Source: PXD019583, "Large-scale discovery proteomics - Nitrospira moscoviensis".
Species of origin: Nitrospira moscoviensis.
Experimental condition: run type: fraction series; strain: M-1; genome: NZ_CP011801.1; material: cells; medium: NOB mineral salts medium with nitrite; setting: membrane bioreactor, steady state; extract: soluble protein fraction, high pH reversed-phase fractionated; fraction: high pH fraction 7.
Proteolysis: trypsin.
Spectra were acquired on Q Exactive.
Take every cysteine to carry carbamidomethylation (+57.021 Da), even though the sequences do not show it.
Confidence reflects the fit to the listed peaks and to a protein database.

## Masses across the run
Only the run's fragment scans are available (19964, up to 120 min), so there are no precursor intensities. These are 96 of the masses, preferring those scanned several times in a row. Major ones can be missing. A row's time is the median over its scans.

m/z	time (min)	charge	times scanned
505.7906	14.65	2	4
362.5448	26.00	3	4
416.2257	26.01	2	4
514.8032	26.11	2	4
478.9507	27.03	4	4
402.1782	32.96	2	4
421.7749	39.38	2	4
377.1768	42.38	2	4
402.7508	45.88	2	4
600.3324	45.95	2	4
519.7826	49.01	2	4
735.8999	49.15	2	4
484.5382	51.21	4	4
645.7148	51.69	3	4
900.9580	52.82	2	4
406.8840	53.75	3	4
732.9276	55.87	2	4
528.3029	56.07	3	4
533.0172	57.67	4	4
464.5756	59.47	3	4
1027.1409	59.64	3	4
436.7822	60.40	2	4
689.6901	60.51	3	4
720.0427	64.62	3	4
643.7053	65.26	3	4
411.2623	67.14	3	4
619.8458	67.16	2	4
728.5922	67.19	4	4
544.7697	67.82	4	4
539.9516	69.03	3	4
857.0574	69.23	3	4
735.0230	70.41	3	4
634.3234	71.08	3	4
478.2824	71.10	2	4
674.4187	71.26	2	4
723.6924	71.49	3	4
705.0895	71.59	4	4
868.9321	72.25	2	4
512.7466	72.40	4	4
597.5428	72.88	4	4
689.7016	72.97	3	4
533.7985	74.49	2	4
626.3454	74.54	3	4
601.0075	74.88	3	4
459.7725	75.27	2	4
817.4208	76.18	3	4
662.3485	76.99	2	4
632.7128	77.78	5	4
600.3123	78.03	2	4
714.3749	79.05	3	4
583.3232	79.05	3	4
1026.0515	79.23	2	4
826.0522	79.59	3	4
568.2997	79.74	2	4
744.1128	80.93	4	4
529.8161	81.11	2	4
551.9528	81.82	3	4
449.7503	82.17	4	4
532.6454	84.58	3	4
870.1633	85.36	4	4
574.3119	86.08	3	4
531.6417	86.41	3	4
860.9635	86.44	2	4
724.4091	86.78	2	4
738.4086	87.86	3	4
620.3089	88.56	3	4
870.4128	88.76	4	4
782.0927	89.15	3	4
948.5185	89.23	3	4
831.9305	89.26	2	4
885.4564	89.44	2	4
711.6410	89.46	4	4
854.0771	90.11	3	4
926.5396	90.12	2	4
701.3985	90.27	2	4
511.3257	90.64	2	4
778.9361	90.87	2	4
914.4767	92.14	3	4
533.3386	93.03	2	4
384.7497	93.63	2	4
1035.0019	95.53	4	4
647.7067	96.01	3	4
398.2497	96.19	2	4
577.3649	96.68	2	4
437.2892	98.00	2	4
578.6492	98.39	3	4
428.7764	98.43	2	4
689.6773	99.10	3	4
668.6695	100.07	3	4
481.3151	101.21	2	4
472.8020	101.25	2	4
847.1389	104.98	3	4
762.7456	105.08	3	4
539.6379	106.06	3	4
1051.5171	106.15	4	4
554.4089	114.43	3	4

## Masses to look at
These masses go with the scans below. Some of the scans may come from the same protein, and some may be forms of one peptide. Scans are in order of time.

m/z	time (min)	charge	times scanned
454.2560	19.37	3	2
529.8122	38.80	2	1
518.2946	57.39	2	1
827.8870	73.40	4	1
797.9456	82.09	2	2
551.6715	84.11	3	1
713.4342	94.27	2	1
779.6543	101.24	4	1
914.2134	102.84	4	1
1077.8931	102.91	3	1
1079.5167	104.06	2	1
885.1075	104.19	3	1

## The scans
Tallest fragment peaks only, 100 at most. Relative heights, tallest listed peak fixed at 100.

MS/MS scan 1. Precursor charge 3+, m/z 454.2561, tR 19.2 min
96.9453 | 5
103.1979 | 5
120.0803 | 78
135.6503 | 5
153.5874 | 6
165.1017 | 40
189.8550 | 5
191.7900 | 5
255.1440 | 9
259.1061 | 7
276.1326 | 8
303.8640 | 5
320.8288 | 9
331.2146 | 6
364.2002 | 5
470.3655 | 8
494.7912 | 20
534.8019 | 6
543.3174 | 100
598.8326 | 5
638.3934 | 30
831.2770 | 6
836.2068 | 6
Best candidate: FQPGHRPVVAPR
Estimated confidence: highly likely, 90%
Next best: nothing close
Protein: Putative Universal stress protein (NITMOv2_3828, A0A0K2GHW2)
Peaks accounted for:
638.3934 y6
494.7912 y9++
543.3174 y10++
276.1326 b2
255.1440 y2-NH3
534.8019 y10-NH3++
598.8326 y11-NH3++
259.1061 b2-NH3
120.0803 F immonium

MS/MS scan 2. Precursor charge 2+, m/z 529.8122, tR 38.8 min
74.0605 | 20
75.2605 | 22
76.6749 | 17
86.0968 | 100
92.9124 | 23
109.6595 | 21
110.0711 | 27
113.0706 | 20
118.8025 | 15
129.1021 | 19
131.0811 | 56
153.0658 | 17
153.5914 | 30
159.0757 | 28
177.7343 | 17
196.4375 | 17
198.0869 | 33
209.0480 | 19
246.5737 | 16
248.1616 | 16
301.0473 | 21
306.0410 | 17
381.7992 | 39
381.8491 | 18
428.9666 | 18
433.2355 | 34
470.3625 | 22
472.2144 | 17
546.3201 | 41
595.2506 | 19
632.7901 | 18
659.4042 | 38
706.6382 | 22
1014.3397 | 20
Best candidate: GTGALLLNATK
Estimated confidence: almost certain, 99%
Next best: nothing close
Protein: DUF1015 domain-containing protein (NITMOv2_3738, A0A0K2GH05)
Peaks accounted for:
248.1616 y2
433.2355 y4
546.3201 y5
659.4042 y6
159.0757 b2
129.1021 y1-H2O
198.0869 b3-H2O
131.0811 a2
74.0605 T immonium
86.0968 L/I immonium

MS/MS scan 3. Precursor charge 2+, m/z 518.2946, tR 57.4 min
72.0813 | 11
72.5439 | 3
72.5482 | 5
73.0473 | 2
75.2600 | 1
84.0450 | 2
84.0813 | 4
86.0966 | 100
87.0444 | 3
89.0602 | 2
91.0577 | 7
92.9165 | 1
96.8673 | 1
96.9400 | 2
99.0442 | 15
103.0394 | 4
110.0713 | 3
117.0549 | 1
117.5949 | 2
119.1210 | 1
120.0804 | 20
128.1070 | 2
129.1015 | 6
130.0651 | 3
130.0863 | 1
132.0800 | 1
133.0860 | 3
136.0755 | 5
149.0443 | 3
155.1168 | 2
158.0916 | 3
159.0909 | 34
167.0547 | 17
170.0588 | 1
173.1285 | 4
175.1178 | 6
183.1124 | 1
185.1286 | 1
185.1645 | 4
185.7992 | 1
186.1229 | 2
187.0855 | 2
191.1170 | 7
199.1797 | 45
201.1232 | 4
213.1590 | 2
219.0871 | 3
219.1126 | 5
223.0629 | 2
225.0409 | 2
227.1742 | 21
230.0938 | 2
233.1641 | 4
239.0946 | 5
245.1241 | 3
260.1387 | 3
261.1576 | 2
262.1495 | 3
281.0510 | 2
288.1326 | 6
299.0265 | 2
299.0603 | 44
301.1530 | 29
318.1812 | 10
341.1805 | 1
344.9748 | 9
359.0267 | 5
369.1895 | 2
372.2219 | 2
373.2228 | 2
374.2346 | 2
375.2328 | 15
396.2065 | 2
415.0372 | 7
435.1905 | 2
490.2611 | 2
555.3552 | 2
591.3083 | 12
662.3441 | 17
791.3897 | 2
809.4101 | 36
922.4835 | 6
Best candidate: ILFATDLSR
Estimated confidence: almost certain, 99%
Next best: nothing close
Protein: Putative Universal stress protein (NITMOv2_3828, A0A0K2GHW2)
Peaks accounted for:
175.1178 y1
262.1495 y2
375.2328 y3
490.2611 y4
591.3083 y5
662.3441 y6
809.4101 y7
227.1742 b2
158.0916 y1-NH3
245.1241 y2-NH3
396.2065 y7-H2O++
199.1797 a2
173.1285 int. LS-CO
183.1124 int. LS-H2O
191.1170 int. FA-CO
201.1232 int. LS
219.1126 int. FA
233.1641 int. LF-CO
261.1576 int. LF
86.0966 L/I immonium
120.0804 F immonium

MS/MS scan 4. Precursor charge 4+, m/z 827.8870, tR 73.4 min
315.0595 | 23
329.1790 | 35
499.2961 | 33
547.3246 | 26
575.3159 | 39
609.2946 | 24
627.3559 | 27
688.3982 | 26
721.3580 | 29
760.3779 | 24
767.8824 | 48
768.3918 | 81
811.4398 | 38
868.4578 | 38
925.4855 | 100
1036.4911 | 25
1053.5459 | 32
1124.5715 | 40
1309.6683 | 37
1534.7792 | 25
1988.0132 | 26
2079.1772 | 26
Best candidate: no peptide assigned

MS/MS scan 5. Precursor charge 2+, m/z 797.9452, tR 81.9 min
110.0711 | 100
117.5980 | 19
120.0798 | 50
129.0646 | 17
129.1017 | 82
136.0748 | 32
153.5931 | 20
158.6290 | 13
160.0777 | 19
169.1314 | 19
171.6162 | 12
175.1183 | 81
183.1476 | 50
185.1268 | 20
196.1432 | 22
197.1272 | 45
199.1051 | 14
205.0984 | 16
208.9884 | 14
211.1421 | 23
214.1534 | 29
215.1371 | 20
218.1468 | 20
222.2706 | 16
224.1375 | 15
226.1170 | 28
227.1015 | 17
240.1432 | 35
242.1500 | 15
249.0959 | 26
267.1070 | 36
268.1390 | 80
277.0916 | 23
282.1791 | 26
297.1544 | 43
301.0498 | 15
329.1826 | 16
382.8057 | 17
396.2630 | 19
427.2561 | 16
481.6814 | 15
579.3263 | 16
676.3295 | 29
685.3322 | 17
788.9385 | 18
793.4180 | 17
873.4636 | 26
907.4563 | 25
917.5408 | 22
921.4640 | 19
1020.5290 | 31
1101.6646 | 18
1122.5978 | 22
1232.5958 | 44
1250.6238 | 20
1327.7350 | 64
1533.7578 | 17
Best candidate: [-17.0265]-QRPEAITQISSLLR
Estimated confidence: highly likely, 90%
Next best: nothing close
Protein: XRE family transcriptional regulator (NITMOv2_4844, A0A0K2GKR1)
Peaks accounted for:
175.1183 y1
917.5408 y8
1101.6646 y10
1327.7350 y12
268.1390 b2
907.4563 b8
1020.5290 b9
240.1432 a2
788.9385 precursor-H2O++
329.1826 int. QIS

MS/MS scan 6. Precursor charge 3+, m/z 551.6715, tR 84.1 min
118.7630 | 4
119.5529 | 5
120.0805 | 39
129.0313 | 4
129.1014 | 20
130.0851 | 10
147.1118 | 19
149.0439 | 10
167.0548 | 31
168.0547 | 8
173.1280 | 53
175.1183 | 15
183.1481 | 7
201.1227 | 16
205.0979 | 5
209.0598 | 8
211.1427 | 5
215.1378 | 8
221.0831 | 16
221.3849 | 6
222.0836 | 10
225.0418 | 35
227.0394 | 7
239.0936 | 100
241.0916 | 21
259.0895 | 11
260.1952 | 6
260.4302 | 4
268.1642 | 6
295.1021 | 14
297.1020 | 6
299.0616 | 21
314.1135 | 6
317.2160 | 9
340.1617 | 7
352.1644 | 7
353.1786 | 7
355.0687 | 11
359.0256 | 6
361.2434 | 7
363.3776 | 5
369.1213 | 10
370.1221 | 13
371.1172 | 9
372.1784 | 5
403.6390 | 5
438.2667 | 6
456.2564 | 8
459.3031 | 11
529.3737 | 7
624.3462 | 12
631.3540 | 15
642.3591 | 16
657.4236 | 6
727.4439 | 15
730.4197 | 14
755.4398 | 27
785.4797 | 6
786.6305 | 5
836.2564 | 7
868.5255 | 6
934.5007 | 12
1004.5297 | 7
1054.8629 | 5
Best candidate: ARLDVSLLQQLVVAK
Estimated confidence: almost certain, 99%
Next best: nothing close
Protein: DUF1015 domain-containing protein (NITMOv2_3738, A0A0K2GH05)
Peaks accounted for:
147.1118 y1
317.2160 y3
529.3737 y5
657.4236 y6
785.4797 y7
438.2667 y12+++
456.2564 b4
642.3591 b6
755.4398 b7
868.5255 b8
129.1014 y1-H2O
130.0851 y1-NH3
201.1227 y2-NH3
624.3462 b6-H2O
727.4439 a7

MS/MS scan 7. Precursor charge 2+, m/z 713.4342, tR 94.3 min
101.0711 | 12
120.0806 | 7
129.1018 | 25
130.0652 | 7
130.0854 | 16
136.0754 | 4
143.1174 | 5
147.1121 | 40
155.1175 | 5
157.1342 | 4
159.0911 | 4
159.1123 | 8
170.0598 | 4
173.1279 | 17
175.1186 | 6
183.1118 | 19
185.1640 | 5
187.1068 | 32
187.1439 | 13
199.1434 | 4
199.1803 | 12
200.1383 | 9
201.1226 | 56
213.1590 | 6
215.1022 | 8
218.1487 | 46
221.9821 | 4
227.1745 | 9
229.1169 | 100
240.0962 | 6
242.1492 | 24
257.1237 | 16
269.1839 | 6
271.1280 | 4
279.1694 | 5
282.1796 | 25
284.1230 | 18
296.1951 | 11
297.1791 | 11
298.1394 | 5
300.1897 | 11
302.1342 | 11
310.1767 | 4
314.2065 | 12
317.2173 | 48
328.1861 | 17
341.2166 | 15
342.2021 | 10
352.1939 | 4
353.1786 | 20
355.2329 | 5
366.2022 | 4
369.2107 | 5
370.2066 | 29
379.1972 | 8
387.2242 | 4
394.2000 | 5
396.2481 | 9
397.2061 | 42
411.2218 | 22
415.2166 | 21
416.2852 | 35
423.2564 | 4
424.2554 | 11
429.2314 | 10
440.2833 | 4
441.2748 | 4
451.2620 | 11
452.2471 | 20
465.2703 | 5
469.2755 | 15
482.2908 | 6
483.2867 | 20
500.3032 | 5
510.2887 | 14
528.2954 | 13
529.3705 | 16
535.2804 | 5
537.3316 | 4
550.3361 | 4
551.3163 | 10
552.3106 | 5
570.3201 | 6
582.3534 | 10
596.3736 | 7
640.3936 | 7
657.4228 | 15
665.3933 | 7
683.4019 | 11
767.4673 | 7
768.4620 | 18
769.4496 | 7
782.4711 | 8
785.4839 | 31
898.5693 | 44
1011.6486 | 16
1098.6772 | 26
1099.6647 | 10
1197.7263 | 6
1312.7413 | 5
Against scan 6, this peptide measures about 227.14 Da lighter. Recurring here: scan 6's y1, y3, y5, y6 and y7. Shifted by that mass: that scan's b4 to 229.1169 (b2 here), b6 to 415.2166 (b4 here), b7 to 528.2954 (b5 here).
Best candidate: LDVSLLQQLVVAK
Estimated confidence: almost certain, 99%
Next best: nothing close
Protein: DUF1015 domain-containing protein (NITMOv2_3738, A0A0K2GH05)
Peaks accounted for:
147.1121 y1
218.1487 y2
317.2173 y3
416.2852 y4
529.3705 y5
657.4228 y6
785.4839 y7
898.5693 y8
1011.6486 y9
1098.6772 y10
229.1169 b2
328.1861 b3
415.2166 b4
528.2954 b5
769.4496 b7
129.1018 y1-H2O
130.0854 y1-NH3
200.1383 y2-H2O
640.3936 y6-NH3
768.4620 y7-NH3
441.2748 y8-NH3++
310.1767 b3-H2O
397.2061 b4-H2O
510.2887 b5-H2O
201.1226 a2
300.1897 a3
387.2242 a4
500.3032 a5
159.1123 int. VS-CO
185.1640 int. LV-CO
187.1068 int. VS
199.1434 int. VV
199.1803 int. LL-CO
213.1590 int. LV
215.1022 int. DV
227.1745 int. LL
242.1492 int. LQ
257.1237 int. QQ
284.1230 int. DVS-H2O
296.1951 int. SLL-H2O
302.1342 int. DVS
314.2065 int. SLL
341.2166 int. QLV
355.2329 int. LLQ
370.2066 int. LQQ
440.2833 int. QLVV
469.2755 int. QQLV
483.2867 int. LLQQ
101.0711 Q immonium

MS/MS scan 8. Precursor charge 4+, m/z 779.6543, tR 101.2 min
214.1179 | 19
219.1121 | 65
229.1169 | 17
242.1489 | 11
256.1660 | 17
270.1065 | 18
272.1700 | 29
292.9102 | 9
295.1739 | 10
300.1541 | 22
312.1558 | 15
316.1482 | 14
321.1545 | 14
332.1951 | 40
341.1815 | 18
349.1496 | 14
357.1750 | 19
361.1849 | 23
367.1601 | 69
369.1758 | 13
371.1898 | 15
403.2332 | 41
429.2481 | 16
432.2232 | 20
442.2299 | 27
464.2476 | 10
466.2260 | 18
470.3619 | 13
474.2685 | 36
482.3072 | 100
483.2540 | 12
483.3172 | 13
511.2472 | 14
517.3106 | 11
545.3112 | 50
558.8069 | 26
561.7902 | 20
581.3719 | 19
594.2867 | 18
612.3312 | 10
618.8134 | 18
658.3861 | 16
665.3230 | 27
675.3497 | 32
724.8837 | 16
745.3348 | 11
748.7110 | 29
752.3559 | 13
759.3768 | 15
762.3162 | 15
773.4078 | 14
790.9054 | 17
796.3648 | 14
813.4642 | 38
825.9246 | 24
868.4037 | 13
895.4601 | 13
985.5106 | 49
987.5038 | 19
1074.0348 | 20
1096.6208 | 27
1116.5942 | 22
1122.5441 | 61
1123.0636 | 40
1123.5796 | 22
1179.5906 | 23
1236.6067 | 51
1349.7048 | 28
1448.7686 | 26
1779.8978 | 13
Best candidate: AFIAAALDVPGPDVQAMVLGGHGDTMVPLPR
Estimated confidence: almost certain, 99%
Next best: nothing close
Protein: Malate dehydrogenase (mdh, A0A0K2GHM5)
Peaks accounted for:
272.1700 y2
482.3072 y4
581.3719 y5
813.4642 y7
985.5106 y9
561.7902 y10++
1179.5906 y11
1236.6067 y12
618.8134 y12++
1349.7048 y13
675.3497 y13++
1448.7686 y14
724.8837 y14++
825.9246 y16++
1074.0348 y21++
748.7110 y22+++
219.1121 b2
332.1951 b3
403.2332 b4
474.2685 b5
545.3112 b6
658.3861 b7
773.4078 b8
517.3106 a6
214.1179 int. AAA
229.1169 int. LD
256.1660 int. IAA
270.1065 int. GPD
300.1541 int. ALD
312.1558 int. DVP
367.1601 int. PGPD
369.1758 int. DVPG
371.1898 int. AALD
466.2260 int. PGPDV
511.2472 int. PDVQA
594.2867 int. PGPDVQ

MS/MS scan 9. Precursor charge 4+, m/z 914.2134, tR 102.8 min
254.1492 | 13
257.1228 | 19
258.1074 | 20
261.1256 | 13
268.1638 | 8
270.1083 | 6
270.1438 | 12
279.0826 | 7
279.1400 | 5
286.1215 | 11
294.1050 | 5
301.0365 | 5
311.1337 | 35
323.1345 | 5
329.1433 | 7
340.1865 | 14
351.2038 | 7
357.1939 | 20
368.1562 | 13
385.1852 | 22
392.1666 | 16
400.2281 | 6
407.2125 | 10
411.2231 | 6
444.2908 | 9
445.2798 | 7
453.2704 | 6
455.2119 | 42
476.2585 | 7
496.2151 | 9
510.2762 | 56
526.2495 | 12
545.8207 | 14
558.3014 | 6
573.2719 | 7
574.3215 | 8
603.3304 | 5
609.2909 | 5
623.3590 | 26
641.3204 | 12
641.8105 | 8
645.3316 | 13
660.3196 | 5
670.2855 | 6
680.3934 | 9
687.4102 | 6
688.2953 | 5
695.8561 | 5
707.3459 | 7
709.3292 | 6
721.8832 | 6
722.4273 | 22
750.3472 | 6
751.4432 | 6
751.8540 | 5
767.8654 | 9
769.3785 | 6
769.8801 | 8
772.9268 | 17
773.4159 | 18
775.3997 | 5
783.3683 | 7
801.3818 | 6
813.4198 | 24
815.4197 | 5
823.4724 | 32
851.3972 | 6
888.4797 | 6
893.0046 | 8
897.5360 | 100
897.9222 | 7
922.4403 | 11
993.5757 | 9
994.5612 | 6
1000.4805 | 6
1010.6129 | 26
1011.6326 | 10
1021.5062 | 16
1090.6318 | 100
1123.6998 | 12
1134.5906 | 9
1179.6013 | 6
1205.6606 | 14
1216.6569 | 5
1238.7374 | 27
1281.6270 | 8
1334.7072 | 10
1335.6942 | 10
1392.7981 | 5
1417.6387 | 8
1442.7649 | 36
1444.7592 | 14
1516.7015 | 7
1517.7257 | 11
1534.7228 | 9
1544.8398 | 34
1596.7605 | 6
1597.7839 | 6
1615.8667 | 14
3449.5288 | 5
Best candidate: EQAGQPAGLHPYDAVLM[+15.9949]MLAPLEDPGLTVLPTHR
Estimated confidence: more likely than not, 80%
Next best: EQAGQPAGLHPYDAVLMM[+15.9949]LAPLEDPGLTVLPTHR [less likely, 10%]
Localization is not certain.
Protein: DUF1015 domain-containing protein (NITMOv2_3738, A0A0K2GH05)
Peaks accounted for (best match):
510.2762 y4
623.3590 y5
722.4273 y6
823.4724 y7
993.5757 y9
1090.6318 y10
545.8207 y10++
1205.6606 y11
603.3304 y11++
1334.7072 y12
1544.8398 y14
772.9268 y14++
1615.8667 y15
258.1074 b2
329.1433 b3
1534.7228 b15
767.8654 b15++
897.9222 b17++
311.1337 b3-H2O
368.1562 b4-H2O
496.2151 b5-H2O
1417.6387 b14-H2O
709.3292 b14-H2O++
1516.7015 b15-H2O
257.1228 int. QAG
268.1638 int. PGL
270.1083 int. DPG
340.1865 int. PLE
392.1666 int. LM[+15.9949]M
411.2231 int. APLE
455.2119 int. PLED
476.2585 int. PAGLH

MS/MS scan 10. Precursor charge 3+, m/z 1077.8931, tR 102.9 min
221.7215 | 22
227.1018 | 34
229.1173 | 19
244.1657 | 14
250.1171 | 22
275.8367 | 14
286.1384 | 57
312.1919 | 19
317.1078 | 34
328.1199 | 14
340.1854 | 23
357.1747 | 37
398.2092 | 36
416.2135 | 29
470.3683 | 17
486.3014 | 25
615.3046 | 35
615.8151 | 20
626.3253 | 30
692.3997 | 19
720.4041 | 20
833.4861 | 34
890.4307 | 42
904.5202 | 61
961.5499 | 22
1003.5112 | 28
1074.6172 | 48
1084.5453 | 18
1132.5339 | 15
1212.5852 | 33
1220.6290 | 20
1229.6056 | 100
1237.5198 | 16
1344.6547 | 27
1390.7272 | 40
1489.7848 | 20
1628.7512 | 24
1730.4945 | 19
Best candidate: none found

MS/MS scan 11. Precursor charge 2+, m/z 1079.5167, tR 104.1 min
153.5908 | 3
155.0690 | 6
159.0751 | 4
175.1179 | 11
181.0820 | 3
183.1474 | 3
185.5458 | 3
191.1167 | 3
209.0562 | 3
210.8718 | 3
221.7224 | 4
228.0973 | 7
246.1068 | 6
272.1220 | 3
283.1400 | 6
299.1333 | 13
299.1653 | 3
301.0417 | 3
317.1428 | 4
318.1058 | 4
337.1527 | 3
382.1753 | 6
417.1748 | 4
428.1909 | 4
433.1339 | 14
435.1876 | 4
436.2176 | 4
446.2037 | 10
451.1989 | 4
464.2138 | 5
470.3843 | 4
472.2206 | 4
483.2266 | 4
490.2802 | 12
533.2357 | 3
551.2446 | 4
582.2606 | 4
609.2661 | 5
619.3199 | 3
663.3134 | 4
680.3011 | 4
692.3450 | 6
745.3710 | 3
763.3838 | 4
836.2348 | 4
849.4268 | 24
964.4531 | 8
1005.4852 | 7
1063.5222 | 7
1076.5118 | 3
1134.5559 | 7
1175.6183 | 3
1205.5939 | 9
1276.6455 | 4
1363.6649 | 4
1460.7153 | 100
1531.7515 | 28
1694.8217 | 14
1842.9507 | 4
Best candidate: TGSAFYAPSAAAVDMVEAIMR
Estimated confidence: almost certain, 99%
Next best: nothing close
Protein: Malate dehydrogenase (mdh, A0A0K2GHM5)
Peaks accounted for:
175.1179 y1
490.2802 y4
619.3199 y5
849.4268 y7
964.4531 y8
1063.5222 y9
1134.5559 y10
1205.5939 y11
1363.6649 y13
1460.7153 y14
1531.7515 y15
1694.8217 y16
159.0751 b2
246.1068 b3
317.1428 b4
464.2138 b5
228.0973 b3-H2O
299.1333 b4-H2O
446.2037 b5-H2O
609.2661 b6-H2O
680.3011 b7-H2O
436.2176 a5
382.1753 int. AFY
417.1748 int. AVDM

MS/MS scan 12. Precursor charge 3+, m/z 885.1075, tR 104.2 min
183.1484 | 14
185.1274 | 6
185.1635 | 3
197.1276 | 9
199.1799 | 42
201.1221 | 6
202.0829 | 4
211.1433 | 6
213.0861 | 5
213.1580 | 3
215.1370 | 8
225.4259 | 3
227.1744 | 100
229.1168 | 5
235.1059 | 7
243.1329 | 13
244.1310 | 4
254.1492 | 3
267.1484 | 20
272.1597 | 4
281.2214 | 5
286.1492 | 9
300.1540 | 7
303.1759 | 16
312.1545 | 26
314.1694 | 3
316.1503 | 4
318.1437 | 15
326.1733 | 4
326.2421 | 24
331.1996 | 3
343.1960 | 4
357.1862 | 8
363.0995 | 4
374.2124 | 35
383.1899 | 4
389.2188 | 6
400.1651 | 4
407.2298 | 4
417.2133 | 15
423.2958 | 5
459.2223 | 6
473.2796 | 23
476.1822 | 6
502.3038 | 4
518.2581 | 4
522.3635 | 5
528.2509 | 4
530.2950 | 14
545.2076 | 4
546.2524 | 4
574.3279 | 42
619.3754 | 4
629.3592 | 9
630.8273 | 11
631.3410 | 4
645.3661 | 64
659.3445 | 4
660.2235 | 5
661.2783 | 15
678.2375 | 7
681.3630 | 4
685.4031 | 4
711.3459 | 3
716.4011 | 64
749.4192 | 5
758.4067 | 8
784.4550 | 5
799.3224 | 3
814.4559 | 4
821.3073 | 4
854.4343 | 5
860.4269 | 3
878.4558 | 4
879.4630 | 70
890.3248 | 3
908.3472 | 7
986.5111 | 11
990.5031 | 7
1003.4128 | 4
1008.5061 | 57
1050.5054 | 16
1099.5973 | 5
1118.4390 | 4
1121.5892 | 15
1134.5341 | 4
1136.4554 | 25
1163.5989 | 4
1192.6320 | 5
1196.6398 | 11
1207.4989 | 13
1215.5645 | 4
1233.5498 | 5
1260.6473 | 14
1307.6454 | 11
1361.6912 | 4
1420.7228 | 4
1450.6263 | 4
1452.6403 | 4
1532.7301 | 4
Best candidate: LLVPVDFSDCSLDALEYAATVAQR
Estimated confidence: almost certain, 99%
Next best: nothing close
Protein: Putative Universal stress protein (NITMOv2_3828, A0A0K2GHW2)
Peaks accounted for:
303.1759 y2
374.2124 y3
473.2796 y4
574.3279 y5
645.3661 y6
716.4011 y7
879.4630 y8
1008.5061 y9
1121.5892 y10
1192.6320 y11
1307.6454 y12
1420.7228 y13
227.1744 b2
326.2421 b3
423.2958 b4
522.3635 b5
784.4550 b7
986.5111 b9
1532.7301 b14
286.1492 y2-NH3
357.1862 y3-NH3
990.5031 y9-H2O
619.3754 b6-H2O
1215.5645 b11-H2O
199.1799 a2
185.1274 int. AL
185.1635 int. LV-CO
197.1276 int. VP
201.1221 int. SL
213.1580 int. LV
215.1370 int. LE-CO
229.1168 int. LD
235.1059 int. FS
243.1329 int. LE
254.1492 int. ATV-H2O
272.1597 int. ATV
300.1540 int. LDA
312.1545 int. PVD
314.1694 int. ALE
316.1503 int. SLD
343.1960 int. AATV
459.2223 int. PVDF
476.1822 int. DCSL
546.2524 int. PVDFS
661.2783 int. PVDFSD

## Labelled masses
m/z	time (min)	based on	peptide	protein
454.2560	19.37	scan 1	FQPGHRPVVAPR	Putative Universal stress protein (A0A0K2GHW2)
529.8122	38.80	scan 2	GTGALLLNATK	DUF1015 domain-containing protein (A0A0K2GH05)
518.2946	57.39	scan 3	ILFATDLSR	Putative Universal stress protein (A0A0K2GHW2)
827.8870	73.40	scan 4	unknown	-
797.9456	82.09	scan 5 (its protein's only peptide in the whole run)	[-17.0265]-QRPEAITQISSLLR	XRE family transcriptional regulator (A0A0K2GKR1) (rests on one peptide)
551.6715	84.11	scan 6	ARLDVSLLQQLVVAK	DUF1015 domain-containing protein (A0A0K2GH05)
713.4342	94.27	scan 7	LDVSLLQQLVVAK	DUF1015 domain-containing protein (A0A0K2GH05)
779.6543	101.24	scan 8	AFIAAALDVPGPDVQAMVLGGHGDTMVPLPR	mdh
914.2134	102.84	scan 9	EQAGQPAGLHPYDAVLM[+15.9949]MLAPLEDPGLTVLPTHR (site uncertain)	DUF1015 domain-containing protein (A0A0K2GH05)
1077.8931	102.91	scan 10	unknown	-
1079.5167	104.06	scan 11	TGSAFYAPSAAAVDMVEAIMR	mdh
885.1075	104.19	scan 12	LLVPVDFSDCSLDALEYAATVAQR	Putative Universal stress protein (A0A0K2GHW2)

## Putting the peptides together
- Scans 1, 3 and 12: 3 peptides of Putative Universal stress protein (NITMOv2_3828, A0A0K2GHW2). These scans cover residues 8-16, 160-183 and 299-310 of its 321 residues.
- Scans 2, 6, 7 and 9: 4 peptides of DUF1015 domain-containing protein (NITMOv2_3738, A0A0K2GH05). These scans cover residues 236-269, 351-365 and 394-404 of its 440 residues.
- Scans 8 and 11: 2 peptides of Malate dehydrogenase (mdh, A0A0K2GHM5). These scans cover residues 155-185 and 223-243 of its 312 residues.